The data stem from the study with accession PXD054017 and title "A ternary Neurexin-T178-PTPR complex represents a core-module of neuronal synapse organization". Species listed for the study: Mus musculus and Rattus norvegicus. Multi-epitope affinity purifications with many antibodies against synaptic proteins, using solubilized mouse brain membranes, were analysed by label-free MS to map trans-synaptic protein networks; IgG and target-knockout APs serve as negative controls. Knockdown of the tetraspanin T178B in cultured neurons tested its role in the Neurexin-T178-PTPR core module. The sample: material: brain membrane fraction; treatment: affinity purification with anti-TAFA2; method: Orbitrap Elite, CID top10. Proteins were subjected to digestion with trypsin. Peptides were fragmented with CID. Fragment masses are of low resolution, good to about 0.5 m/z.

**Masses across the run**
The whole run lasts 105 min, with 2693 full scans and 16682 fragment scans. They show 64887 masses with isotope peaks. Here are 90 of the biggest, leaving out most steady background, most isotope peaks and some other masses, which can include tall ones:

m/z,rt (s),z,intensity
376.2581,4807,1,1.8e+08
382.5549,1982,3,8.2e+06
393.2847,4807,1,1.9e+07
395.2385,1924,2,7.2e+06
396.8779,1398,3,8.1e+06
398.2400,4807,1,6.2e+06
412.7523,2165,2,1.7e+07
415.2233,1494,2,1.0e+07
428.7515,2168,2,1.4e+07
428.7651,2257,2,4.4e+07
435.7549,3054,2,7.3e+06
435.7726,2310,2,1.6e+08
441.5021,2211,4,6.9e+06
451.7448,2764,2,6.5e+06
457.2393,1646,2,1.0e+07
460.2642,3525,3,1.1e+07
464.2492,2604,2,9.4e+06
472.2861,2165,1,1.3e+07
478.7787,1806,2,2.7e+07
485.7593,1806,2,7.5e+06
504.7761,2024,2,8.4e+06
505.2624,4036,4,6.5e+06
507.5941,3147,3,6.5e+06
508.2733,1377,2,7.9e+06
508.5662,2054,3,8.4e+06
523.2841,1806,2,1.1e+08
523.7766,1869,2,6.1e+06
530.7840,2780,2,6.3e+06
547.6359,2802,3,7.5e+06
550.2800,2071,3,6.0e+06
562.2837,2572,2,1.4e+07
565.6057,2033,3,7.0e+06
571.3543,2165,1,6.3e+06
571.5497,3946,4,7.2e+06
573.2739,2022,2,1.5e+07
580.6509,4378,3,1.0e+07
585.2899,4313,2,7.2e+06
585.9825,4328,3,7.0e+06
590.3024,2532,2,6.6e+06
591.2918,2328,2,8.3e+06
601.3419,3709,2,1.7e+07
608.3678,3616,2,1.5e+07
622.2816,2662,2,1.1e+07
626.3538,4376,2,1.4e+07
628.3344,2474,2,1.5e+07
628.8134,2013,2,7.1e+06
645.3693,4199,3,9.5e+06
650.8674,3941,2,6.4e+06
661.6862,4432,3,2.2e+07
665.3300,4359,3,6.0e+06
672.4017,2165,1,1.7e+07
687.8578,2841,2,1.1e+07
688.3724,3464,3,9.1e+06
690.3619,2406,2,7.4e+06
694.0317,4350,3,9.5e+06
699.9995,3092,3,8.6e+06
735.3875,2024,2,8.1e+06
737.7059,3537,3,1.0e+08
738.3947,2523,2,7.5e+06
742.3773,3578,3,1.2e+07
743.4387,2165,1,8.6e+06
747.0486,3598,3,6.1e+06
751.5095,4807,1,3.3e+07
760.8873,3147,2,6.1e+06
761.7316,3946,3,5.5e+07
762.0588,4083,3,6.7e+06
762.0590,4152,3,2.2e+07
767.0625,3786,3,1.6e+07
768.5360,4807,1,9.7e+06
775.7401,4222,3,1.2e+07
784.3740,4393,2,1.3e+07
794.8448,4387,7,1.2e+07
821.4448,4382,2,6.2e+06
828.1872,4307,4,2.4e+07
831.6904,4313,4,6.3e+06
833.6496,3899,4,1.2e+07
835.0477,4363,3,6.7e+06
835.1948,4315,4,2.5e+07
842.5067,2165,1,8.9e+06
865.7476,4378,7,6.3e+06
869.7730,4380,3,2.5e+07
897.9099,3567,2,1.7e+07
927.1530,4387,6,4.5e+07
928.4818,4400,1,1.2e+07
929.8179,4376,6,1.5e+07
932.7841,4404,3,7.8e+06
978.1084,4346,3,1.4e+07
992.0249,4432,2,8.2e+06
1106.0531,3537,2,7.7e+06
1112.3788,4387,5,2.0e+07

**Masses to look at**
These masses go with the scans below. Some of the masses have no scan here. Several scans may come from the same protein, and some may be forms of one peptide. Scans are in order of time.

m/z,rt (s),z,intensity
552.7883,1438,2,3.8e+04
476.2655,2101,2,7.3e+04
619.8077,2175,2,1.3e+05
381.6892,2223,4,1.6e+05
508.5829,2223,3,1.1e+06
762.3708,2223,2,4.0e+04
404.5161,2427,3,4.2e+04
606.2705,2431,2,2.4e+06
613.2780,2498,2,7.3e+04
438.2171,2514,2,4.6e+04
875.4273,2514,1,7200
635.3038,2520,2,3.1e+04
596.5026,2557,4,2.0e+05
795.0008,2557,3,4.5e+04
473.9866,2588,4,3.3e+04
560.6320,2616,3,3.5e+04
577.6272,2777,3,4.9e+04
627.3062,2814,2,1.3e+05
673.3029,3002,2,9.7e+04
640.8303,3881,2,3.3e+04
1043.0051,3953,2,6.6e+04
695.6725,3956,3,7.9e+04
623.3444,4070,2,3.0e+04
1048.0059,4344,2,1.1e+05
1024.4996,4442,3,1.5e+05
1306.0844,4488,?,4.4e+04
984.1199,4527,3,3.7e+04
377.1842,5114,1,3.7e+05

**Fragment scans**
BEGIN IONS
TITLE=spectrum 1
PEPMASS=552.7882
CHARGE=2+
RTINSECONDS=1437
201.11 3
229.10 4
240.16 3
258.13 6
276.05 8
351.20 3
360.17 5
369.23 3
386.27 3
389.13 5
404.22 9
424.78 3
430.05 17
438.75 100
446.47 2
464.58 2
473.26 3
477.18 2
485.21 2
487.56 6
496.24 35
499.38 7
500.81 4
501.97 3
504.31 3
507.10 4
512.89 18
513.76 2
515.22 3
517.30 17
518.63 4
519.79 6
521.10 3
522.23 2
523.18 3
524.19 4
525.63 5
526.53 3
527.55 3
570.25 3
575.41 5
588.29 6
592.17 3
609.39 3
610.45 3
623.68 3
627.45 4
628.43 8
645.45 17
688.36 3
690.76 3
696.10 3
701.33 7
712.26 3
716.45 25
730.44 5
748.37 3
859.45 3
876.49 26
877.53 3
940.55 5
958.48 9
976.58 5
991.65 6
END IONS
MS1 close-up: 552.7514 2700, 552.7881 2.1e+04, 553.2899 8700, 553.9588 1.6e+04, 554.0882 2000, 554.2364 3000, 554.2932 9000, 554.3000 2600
Peak labels: y7^2 at 438.75, y8^2 at 496.24, y7 at 876.49, y6 at 716.45, y5 at 645.45, y4 at 517.30, b8 at 958.48, y3 at 404.22, y5-NH3 at 628.43, y4-H2O at 499.38, b6 at 701.33, b5 at 588.29, y2-H2O at 258.13, b3 at 389.13, b8-H2O at 940.55, b2 at 229.10, y5-H2O at 627.45, y7 iso1 at 877.53, y3-H2O at 386.27, y7-NH3 at 859.45, a2 at 201.11, b5-H2O at 570.25
Proposed peptide: LDC(+57.02)AQLKEK
How sure: very high
Protein: 2',3'-cyclic-nucleotide 3'-phosphodiesterase (Cnp, P16330)

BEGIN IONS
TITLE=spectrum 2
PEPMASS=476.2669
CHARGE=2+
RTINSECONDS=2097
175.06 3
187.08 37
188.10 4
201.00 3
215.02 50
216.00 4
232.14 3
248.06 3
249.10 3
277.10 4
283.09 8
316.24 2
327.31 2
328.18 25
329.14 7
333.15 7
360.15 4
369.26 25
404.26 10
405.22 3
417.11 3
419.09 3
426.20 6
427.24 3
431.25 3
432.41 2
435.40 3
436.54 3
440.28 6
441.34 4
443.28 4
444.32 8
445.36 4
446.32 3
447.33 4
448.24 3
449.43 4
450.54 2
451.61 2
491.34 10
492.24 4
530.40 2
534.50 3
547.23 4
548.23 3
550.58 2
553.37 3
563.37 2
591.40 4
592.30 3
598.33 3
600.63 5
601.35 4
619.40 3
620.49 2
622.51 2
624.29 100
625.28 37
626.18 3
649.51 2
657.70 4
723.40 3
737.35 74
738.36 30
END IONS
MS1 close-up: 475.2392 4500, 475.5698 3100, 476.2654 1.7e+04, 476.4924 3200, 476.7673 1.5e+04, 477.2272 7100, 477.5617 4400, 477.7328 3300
Peak labels: y4 at 624.29, y5 at 737.35, b2 at 215.02, a2 at 187.08, y4 iso1 at 625.28, y5 iso1 at 738.36, y5^2 at 369.26, b3 at 328.18, b4 at 491.34, y2 at 333.15, y3-H2O at 443.28, b5-H2O at 601.35, b4 iso1 at 492.24, b5 at 619.40
Proposed peptide: VDLYKWK
How sure: high
Protein: GATOR2 complex protein WDR59 (Wdr59, Q8C0M0)

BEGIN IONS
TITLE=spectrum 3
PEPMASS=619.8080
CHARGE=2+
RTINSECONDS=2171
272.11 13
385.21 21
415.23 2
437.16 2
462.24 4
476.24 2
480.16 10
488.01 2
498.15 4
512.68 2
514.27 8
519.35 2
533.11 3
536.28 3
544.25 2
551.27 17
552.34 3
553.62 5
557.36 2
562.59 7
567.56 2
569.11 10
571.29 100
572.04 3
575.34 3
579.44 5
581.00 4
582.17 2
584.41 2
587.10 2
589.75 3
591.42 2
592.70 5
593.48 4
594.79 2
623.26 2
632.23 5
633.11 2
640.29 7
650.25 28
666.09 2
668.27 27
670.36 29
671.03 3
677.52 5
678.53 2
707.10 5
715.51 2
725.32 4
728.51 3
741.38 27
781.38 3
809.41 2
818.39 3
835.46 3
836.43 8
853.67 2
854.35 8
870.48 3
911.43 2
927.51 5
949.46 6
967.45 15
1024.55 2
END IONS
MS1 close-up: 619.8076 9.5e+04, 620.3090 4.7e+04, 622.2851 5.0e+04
Peak labels: y5 at 571.29, y6 at 670.36, b8-H2O at 650.25, b8 at 668.27, y7 at 741.38, y3 at 385.21, b7-H2O at 551.27, b11 at 967.45, y2 at 272.11, b6-H2O at 480.16, b7 at 569.11, b10 at 854.35, b10-H2O at 836.43, y4 at 514.27, a8 at 640.29, b11-H2O at 949.46, y9 at 927.51, b6 at 498.15, b9 at 725.32, y8 at 870.48, b7-H2O iso1 at 552.34, y12^2 at 591.42
Proposed peptide: GGS(-18.01)QGEAVGELPR
How sure: moderate
Protein: 2',3'-cyclic-nucleotide 3'-phosphodiesterase (Cnp, P16330), if the peptide is right

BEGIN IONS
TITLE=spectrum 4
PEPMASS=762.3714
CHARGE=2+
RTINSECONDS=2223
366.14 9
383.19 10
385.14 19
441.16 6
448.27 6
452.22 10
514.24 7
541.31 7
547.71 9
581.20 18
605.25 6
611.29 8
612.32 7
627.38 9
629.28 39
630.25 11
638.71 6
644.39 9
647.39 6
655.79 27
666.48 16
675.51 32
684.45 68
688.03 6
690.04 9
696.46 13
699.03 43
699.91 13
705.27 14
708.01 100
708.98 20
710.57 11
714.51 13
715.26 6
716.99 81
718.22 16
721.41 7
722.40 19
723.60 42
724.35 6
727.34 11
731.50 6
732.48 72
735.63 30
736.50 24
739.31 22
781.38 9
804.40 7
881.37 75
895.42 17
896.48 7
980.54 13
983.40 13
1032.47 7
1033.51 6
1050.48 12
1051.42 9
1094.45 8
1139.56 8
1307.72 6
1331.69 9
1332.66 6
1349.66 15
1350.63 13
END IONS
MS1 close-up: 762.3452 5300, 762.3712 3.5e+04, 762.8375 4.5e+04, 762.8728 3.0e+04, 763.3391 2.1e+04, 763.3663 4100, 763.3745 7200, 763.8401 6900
Peak labels: y11^2 at 684.45, b5 at 629.28, b11^2 or y11-H2O^2 at 675.51, b3 at 385.14, y7 at 895.42, b11 at 1349.66, b11 iso1 at 1350.63, b5 iso1 at 630.25, b11-H2O at 1331.69, b5-H2O at 611.29, y9 at 1139.56, b4 at 514.24, y7 iso1 at 896.48, y7^2 at 448.27
Proposed peptide: RLDEDLAGYC(+57.02)RR
How sure: very high
Protein: 2',3'-cyclic-nucleotide 3'-phosphodiesterase (Cnp, P16330)

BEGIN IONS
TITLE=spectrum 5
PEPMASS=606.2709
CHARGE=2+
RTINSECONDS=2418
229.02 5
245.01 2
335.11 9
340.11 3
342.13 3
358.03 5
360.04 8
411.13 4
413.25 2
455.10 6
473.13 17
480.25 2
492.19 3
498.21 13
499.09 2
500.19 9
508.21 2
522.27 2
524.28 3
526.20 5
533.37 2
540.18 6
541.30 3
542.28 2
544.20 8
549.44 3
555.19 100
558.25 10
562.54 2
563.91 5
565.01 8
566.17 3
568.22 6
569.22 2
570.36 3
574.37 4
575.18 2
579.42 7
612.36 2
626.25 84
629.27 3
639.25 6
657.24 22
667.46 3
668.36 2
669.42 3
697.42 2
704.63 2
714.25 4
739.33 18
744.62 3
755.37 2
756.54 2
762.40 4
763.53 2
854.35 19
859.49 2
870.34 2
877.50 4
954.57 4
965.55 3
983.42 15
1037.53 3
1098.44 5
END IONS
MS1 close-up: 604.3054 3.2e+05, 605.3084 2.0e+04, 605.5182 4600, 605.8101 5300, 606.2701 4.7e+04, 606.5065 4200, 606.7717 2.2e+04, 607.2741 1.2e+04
Peak labels: y4 at 555.19, y5 at 626.25, b6 at 657.24, y7 at 854.35, y6 at 739.33, b4 at 473.13, y8 at 983.42, y3 at 498.21, a5 at 558.25, y2 at 335.11, b5-H2O at 568.22, b4-H2O at 455.10, b6-H2O at 639.25, y9 at 1098.44, b3 at 358.03, b2 at 229.02, b8 at 877.50, b7 at 714.25, y8^2 at 492.19, b3-H2O at 340.11, a6 at 629.27, b9 at 1037.53, b5-H2O iso1 at 569.22, y3 iso1 at 499.09, y3-H2O at 480.25
Proposed peptide: LDEDLAGYC(+57.02)R
How sure: very high
Protein: 2',3'-cyclic-nucleotide 3'-phosphodiesterase (Cnp, P16330)

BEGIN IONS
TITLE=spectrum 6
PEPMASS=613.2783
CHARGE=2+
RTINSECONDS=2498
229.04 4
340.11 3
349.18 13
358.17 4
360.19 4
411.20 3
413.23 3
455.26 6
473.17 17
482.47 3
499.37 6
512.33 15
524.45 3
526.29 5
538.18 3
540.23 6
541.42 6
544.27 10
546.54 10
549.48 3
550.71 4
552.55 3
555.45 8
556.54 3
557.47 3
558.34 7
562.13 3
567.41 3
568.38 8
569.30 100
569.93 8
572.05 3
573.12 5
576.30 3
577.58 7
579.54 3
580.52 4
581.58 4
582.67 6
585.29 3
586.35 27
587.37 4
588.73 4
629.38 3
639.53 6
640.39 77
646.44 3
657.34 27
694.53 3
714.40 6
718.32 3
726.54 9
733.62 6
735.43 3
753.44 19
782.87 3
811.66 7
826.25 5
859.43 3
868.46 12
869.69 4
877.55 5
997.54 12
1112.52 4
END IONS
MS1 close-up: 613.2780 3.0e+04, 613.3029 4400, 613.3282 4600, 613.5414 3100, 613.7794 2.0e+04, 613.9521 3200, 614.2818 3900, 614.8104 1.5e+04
Against scan 5, the neutral mass is about 14.01 Da heavier. Recurring here: that scan's b3, b4, b6, b7 and b8. Shifted by that mass: scan 5's y2 to 349.18, y3 to 512.33, y4 to 569.30, y5 to 640.39, y6 to 753.44.
Peak labels: y4 at 569.30, y5 at 640.39, b6 at 657.34, b5 at 586.35, y6 at 753.44, b4 at 473.17, y3 at 512.33, y2 at 349.18, y8 at 997.54, y7 at 868.46, b5-H2O at 568.38, a5 at 558.34, b7 at 714.40, b4-H2O at 455.26, b8 at 877.55, b5 iso1 at 587.37, b3 at 358.17, y9 at 1112.52, a6 at 629.38, b3-H2O at 340.11, b8-H2O at 859.43, y6-H2O at 735.43
Proposed peptide: LDEDLAGYC(+71.04)R
How sure: moderate
Protein: 2',3'-cyclic-nucleotide 3'-phosphodiesterase (Cnp, P16330), if the peptide is right

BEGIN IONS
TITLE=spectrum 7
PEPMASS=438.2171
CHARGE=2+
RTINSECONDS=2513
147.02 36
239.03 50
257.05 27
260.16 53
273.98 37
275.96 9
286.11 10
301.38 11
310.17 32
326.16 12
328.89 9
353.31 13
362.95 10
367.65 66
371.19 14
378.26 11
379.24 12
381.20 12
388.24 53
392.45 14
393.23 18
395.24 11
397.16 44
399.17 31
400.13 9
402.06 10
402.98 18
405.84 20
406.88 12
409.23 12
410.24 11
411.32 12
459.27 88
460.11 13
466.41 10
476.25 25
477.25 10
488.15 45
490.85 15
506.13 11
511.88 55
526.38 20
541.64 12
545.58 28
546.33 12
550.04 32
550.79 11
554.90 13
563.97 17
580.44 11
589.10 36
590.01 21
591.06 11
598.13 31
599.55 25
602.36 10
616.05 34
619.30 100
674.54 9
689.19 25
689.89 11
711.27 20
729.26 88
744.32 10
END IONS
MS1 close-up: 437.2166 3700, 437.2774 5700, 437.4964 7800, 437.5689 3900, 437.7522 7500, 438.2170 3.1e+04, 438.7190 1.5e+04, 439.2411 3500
Peak labels: y5 at 619.30, b6 at 729.26, y4 at 459.27, y6^2 at 367.65, y2 at 260.16, y3 at 388.24, b2-H2O at 239.03, b4 at 488.15, y1 at 147.02, y5^2 at 310.17, b3-H2O at 399.17, b2 at 257.05, b6-H2O at 711.27, y3-NH3 at 371.19, y4 iso1 at 460.11, b3-H2O iso1 at 400.13
Proposed peptide: (+27.99)-LDC(+57.02)AQLK
How sure: high
Protein: 2',3'-cyclic-nucleotide 3'-phosphodiesterase (Cnp, P16330)

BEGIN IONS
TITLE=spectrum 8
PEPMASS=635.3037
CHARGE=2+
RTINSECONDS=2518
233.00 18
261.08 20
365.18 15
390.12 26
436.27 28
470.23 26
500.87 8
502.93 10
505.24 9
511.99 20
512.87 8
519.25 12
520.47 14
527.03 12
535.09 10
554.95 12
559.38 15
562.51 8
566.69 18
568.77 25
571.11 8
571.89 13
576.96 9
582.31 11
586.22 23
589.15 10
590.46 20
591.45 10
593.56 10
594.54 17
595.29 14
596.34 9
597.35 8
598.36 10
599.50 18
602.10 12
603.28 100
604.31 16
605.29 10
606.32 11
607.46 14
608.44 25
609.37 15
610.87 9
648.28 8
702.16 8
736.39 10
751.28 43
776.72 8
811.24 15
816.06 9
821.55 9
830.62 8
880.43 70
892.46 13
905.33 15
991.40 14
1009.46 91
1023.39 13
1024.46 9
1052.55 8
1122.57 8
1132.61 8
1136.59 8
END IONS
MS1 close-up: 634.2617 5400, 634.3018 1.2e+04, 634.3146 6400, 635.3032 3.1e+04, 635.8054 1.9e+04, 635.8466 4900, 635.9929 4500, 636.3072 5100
Peak labels: y9 at 1009.46, y8 at 880.43, y7 at 751.28, y4 at 436.27, b3 at 390.12, b2 at 261.08, a2 at 233.00, y3 at 365.18, b8 at 905.33, y9-H2O at 991.40, b4 at 519.25, y9^2 at 505.24, b9 at 1052.55, y10 at 1122.57, b5 at 648.28
Proposed peptide: M(+15.99)LEEESVAFAK
How sure: very high
Protein: Septin-10 (Septin10, Q8C650)

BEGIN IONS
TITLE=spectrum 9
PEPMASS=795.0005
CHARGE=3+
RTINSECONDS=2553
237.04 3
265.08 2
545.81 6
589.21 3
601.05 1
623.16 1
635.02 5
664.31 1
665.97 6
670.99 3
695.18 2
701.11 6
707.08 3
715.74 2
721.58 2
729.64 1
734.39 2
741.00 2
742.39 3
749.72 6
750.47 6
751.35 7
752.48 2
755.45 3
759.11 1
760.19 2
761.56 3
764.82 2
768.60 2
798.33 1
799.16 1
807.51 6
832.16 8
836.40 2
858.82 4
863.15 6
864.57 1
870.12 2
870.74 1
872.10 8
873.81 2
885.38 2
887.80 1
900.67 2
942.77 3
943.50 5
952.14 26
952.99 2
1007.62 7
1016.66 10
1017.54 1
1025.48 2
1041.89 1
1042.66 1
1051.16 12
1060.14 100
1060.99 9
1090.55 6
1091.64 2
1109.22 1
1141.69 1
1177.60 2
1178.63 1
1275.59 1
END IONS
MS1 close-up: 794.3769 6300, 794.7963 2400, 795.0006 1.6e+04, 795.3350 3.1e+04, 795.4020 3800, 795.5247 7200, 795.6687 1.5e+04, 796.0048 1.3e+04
Peak labels: y18^2 at 1060.14, y16^2 at 952.14, y18-H2O^2 at 1051.16, y17^2 at 1016.66, y15^2 at 872.10, y6 at 751.35, y13^2 at 749.72, y9^2 at 545.81, y14^2 at 807.51, y18^3 at 707.08, a2 at 237.04, y19^3 at 761.56, y10^2 at 589.21, y11^2 at 670.99, y6 iso1 at 752.48, y12^2 at 721.58, b2 at 265.08, y10 at 1177.60, y13-H2O^2 at 741.00, y10 iso1 at 1178.63
Proposed peptide: TYSEC(+57.02)EDGTYSPEISWHHGK
How sure: very high
Protein: Phosphatidylserine synthase 1 (Ptdss1, Q99LH2)

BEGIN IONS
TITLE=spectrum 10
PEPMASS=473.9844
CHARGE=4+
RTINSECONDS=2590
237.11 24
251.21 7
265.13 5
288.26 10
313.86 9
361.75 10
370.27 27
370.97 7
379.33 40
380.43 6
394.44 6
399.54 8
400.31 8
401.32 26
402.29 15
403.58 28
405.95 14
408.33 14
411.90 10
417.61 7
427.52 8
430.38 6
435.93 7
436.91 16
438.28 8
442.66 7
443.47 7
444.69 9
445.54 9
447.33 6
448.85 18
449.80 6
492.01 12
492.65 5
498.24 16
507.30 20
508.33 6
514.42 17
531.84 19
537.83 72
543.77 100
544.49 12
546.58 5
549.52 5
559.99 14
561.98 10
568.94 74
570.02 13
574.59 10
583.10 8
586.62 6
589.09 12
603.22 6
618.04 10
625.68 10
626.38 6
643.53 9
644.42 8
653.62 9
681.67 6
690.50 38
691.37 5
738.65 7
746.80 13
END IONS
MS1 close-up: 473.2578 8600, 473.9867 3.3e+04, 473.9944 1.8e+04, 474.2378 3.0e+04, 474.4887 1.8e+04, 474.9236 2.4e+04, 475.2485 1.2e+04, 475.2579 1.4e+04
Peak labels: y14^3 at 543.77, b9^2 at 568.94, y7^2 at 379.33, a2 at 237.11, y5 at 507.30, y8^2 at 436.91, b10^2 at 625.68, y10^2 at 574.59, y11^2 at 618.04, y12^2 at 653.62, y5 iso1 at 508.33, y6-H2O at 626.38, b2 at 265.13
Proposed peptide: TYHWASFKDIHTTTGK
How sure: moderate
Protein: Phosphatidylserine synthase 1 (Ptdss1, Q99LH2), if the peptide is right

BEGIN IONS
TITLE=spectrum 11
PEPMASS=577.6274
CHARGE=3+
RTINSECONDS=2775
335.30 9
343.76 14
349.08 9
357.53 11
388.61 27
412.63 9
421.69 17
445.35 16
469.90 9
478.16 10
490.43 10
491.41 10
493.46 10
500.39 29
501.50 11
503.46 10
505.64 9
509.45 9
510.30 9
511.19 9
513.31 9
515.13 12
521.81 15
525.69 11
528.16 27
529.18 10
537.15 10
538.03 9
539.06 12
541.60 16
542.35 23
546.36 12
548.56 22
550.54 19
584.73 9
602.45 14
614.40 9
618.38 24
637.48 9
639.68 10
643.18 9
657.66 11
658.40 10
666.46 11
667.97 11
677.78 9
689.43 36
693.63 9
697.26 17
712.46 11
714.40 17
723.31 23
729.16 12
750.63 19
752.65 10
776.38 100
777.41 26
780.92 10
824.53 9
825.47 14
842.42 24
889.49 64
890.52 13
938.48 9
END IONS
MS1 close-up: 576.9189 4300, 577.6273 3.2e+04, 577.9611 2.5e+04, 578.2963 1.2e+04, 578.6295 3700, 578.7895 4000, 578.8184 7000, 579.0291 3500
Peak labels: y7 at 776.38, y8 at 889.49, y6 at 689.43, y7 iso1 at 777.41, y5 at 618.38, b6 at 842.42, b6^2 at 421.69, b5 at 714.40, y8^2 at 445.35, b8^2 at 521.81, y10^2 at 602.45, y8 iso1 at 890.52, b12^2 at 729.16, y11^2 at 666.46, b4-H2O at 510.30, y9^2 at 509.45
Proposed peptide: (+27.99)-EKNQWQLSADDLKK
How sure: moderate
Not ruled out: EK(+27.99)NQWQLSADDLKK - very low
Protein: 2',3'-cyclic-nucleotide 3'-phosphodiesterase (Cnp, P16330)

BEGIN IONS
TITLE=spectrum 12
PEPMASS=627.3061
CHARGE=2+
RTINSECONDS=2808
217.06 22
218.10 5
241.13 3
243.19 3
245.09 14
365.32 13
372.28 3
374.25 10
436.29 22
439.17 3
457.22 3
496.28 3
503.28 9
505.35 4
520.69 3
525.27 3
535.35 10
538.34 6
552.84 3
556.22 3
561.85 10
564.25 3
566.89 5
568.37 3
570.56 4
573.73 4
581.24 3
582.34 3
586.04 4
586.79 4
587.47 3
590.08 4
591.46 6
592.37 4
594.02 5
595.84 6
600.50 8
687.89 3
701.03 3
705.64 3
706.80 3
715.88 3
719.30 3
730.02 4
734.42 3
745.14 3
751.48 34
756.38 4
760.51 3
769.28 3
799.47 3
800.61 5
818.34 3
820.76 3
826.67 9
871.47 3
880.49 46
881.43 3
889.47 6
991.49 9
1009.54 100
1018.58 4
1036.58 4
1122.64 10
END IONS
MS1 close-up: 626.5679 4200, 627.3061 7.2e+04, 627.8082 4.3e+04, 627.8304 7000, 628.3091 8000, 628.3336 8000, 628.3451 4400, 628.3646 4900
Against scan 8, the neutral mass is about 16.00 Da lighter. Shared peaks include that scan's y3, y4, y7, y8, y9, y9^2 and y10. Moved by the same mass: that scan's b2 to 245.09, b3 to 374.25, b4 to 503.28, b8 to 889.47, b9 to 1036.58.
Peak labels: y9 at 1009.54, y8 at 880.49, y7 at 751.48, y4 at 436.29, a2 at 217.06, b2 at 245.09, y3 at 365.32, y5 at 535.35, y10^2 at 561.85, y10 at 1122.64, b3 at 374.25, y9-H2O at 991.49, b4 at 503.28, b8 at 889.47, b9 at 1036.58, b9-H2O at 1018.58, y9^2 at 505.35, b7 at 818.34, y7-NH3 at 734.42, b6 at 719.30, b8-H2O at 871.47, y8 iso1 at 881.43
Proposed peptide: MLEEESVAFAK
How sure: very high
Protein: Septin-10 (Septin10, Q8C650)

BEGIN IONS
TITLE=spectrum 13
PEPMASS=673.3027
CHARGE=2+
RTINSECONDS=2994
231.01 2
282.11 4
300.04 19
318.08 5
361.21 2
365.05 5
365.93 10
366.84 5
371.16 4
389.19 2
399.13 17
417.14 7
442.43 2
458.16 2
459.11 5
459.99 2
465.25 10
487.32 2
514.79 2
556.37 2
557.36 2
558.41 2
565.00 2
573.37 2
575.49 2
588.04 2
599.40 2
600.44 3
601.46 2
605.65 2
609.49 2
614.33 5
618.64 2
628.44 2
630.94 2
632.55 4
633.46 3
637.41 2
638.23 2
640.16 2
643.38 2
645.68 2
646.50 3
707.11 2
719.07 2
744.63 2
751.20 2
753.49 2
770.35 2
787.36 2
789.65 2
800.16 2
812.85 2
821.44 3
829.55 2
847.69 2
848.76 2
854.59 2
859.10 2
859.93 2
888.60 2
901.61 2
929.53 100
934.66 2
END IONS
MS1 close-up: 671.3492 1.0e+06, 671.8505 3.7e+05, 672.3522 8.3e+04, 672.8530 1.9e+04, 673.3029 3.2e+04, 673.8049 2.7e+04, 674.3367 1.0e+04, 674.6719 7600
Peak labels: y7 at 929.53, b3-H2O at 300.04, b4-H2O at 399.13, y7^2 at 465.25, b4 at 417.14, b3 at 318.08, y9^2 at 558.41, y8^2 at 514.79, y2 at 361.21
Proposed peptide: DDSVPEDNIWR
How sure: very high
Protein: Phosphatidylserine synthase 1 (Ptdss1, Q99LH2)

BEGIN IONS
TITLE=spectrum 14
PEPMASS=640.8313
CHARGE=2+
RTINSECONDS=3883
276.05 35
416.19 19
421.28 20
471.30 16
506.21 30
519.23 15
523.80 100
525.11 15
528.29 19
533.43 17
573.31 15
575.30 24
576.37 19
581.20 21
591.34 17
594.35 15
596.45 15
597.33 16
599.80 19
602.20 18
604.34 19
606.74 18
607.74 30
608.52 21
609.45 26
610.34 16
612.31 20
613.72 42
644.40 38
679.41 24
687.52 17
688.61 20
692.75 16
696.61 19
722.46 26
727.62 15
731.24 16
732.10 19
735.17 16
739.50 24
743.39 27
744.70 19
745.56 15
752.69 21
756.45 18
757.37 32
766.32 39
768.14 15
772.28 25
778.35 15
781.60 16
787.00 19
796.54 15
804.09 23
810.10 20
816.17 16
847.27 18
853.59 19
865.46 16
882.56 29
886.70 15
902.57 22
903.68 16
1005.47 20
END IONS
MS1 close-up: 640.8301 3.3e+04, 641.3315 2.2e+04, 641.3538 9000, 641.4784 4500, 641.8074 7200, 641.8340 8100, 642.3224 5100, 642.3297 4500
Peak labels: none
Proposed peptide: none found

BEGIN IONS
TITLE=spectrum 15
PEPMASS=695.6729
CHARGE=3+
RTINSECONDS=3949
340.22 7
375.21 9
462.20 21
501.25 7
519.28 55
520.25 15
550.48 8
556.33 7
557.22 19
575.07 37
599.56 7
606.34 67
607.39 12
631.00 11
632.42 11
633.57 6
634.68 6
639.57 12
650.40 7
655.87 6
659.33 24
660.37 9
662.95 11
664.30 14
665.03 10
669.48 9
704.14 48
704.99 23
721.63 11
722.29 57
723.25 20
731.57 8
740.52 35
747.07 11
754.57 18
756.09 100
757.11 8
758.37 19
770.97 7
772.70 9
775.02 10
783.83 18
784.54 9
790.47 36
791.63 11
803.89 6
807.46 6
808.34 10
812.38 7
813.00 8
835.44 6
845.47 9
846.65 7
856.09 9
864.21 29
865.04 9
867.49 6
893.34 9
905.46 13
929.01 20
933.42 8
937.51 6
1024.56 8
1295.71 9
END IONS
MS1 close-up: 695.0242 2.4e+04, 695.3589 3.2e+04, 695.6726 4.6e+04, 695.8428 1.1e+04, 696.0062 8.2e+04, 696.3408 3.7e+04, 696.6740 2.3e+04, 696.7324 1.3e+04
Peak labels: y14^2 at 756.09, y6 at 606.34, b6 at 722.29, y5 at 519.28, b10^2 at 575.07, y8 at 790.47, b13^2 at 740.52, y7-H2O at 659.33, b4 or y4 at 462.20, b6 iso1 at 723.25, b5-H2O at 557.22, b14^2 at 783.83, y5 iso1 at 520.25, y6 iso1 at 607.39, y8 iso1 at 791.63, y14-H2O^2 at 747.07, b14-H2O^2 at 775.02, b16^2 at 856.09, b11 at 1295.71, y3 at 375.21, b8 at 933.42, b13-H2O^2 at 731.57, y10 at 1024.56, y5-H2O at 501.25, y9 at 937.51
Proposed peptide: ATC(+57.02)ELFPNQSFLASGSSIR
How sure: very high
Protein: Septin-10 (Septin10, Q8C650)

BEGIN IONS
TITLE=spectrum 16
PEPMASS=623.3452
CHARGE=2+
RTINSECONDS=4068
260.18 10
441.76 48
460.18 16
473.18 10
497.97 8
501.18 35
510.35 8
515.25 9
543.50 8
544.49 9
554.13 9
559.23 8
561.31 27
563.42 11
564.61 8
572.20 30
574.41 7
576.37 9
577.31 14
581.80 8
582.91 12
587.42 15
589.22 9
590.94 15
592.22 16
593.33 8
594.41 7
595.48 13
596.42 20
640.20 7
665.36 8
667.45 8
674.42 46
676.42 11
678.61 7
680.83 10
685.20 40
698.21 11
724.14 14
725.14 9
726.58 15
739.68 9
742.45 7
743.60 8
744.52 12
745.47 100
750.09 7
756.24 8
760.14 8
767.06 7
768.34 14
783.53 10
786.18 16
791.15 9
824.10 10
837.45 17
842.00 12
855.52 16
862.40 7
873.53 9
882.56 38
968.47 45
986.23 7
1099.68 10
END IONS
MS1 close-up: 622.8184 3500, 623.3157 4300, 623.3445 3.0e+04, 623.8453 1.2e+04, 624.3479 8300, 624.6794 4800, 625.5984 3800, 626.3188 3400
Peak labels: y7 at 745.47, y6 at 674.42, b9-H2O at 968.47, b4 at 501.18, b5 at 572.20, y8-H2O at 855.52, y2 or b2 at 260.18, b10 at 1099.68, a4 at 473.18, y8 at 873.53
Proposed peptide: MQLKATEPSLK
How sure: high
Protein: Neutral alpha-glucosidase AB (Ganab_predicted, A6HZX3, Rattus norvegicus)

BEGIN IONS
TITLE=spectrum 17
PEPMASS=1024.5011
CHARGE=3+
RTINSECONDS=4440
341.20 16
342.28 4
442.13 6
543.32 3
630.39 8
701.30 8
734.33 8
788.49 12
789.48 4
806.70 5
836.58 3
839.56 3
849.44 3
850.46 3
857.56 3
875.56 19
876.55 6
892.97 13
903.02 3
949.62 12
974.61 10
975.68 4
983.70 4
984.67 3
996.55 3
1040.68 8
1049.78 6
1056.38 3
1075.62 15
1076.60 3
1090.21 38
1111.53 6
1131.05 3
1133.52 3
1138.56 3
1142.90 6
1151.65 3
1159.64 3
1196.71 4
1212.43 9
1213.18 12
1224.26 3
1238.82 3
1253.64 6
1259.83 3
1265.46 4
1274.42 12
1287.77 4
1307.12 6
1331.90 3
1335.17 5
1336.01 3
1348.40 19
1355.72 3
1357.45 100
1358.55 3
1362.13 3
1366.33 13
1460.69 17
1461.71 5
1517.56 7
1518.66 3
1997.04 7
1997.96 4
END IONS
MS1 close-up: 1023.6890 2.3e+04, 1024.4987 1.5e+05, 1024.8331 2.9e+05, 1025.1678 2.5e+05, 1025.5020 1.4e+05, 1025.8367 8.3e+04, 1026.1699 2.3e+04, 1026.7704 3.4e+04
Peak labels: none
Proposed peptide: unassigned

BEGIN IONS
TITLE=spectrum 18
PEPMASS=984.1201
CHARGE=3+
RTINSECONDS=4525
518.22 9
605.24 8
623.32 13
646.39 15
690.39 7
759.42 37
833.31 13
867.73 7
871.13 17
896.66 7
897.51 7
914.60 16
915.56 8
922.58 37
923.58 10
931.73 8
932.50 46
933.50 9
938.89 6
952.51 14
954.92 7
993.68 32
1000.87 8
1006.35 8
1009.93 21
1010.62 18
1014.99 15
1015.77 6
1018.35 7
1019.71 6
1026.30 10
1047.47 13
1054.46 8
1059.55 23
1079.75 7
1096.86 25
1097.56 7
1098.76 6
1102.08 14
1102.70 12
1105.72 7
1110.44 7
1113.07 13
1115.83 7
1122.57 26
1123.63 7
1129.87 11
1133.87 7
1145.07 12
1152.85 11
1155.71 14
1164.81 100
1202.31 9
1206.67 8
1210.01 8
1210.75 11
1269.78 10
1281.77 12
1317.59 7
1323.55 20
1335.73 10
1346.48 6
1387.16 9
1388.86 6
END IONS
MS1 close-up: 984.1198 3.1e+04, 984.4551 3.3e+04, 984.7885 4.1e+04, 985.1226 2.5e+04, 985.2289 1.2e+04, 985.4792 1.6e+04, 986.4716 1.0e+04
Peak labels: y19^2 at 1164.81, b8 at 932.50, y6 at 759.42, y7 at 922.58, y8 at 993.68, y9 at 1122.57, y17^2 at 1059.55, y16^2 at 1009.93, b11 at 1323.55, y14^2 at 871.13, b17^2 at 1014.99, y5 at 646.39, y19-H2O^2 at 1155.71, y15^2 at 952.51, b9 at 1047.47, b7 at 833.31, b5 at 623.32, b21^2 at 1281.77, y10 at 1269.78, y7 iso1 at 923.58, y4 at 518.22, b8 iso1 at 933.50, b5-H2O at 605.24, y9 iso1 at 1123.63
Proposed peptide: EDSYQPIVDYIDDQFEAYLQEELK
How sure: very high
Protein: a variant or close relative of Septin-10 (Septin10, Q8C650)

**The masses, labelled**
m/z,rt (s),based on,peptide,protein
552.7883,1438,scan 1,LDC(+57.02)AQLKEK,Cnp
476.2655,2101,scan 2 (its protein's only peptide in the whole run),VDLYKWK,Wdr59 (rests on one peptide)
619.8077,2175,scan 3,GGS(-18.01)QGEAVGELPR (uncertain),"Cnp, if the peptide is right"
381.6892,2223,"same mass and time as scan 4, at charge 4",RLDEDLAGYC(+57.02)RR,Cnp
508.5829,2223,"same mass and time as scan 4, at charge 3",RLDEDLAGYC(+57.02)RR,Cnp
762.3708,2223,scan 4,RLDEDLAGYC(+57.02)RR,Cnp
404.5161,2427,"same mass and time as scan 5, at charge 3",LDEDLAGYC(+57.02)R,Cnp
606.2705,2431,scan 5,LDEDLAGYC(+57.02)R,Cnp
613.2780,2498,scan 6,LDEDLAGYC(+71.04)R (uncertain),"Cnp, if the peptide is right"
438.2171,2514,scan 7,(+27.99)-LDC(+57.02)AQLK,Cnp
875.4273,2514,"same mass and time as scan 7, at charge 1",(+27.99)-LDC(+57.02)AQLK,Cnp
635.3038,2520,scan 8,M(+15.99)LEEESVAFAK,Septin10
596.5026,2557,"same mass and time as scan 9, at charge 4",TYSEC(+57.02)EDGTYSPEISWHHGK,Ptdss1
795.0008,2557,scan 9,TYSEC(+57.02)EDGTYSPEISWHHGK,Ptdss1
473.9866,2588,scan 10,TYHWASFKDIHTTTGK (uncertain),"Ptdss1, if the peptide is right"
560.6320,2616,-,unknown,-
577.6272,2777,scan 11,(+27.99)-EKNQWQLSADDLKK (site uncertain),Cnp
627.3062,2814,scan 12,MLEEESVAFAK,Septin10
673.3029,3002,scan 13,DDSVPEDNIWR,Ptdss1
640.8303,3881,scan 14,unknown,-
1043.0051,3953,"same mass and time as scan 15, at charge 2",ATC(+57.02)ELFPNQSFLASGSSIR,Septin10
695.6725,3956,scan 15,ATC(+57.02)ELFPNQSFLASGSSIR,Septin10
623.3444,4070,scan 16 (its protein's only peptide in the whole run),MQLKATEPSLK,Neutral alpha-glucosidase AB (A6HZX3) (rests on one peptide)
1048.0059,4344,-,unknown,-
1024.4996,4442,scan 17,unknown,-
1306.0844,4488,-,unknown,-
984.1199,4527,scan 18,EDSYQPIVDYIDDQFEAYLQEELK,a variant or close relative of Septin10
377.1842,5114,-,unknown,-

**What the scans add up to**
- Scans 1, 4, 5, 7 and 11: 5 peptides of 2',3'-cyclic-nucleotide 3'-phosphodiesterase (Cnp, P16330). These scans cover residues 102-113 and 155-175 of its 420 residues. Scans 3 and 6 may belong here too.
- Scans 8, 12, 15 and 18: 3 peptides of Septin-10 (Septin10, Q8C650) or of its close relatives.
- Scans 9 and 13: 2 peptides of Phosphatidylserine synthase 1 (Ptdss1, Q99LH2). These scans cover residues 61-71 and 415-434 of its 473 residues. Scan 10 may belong here too.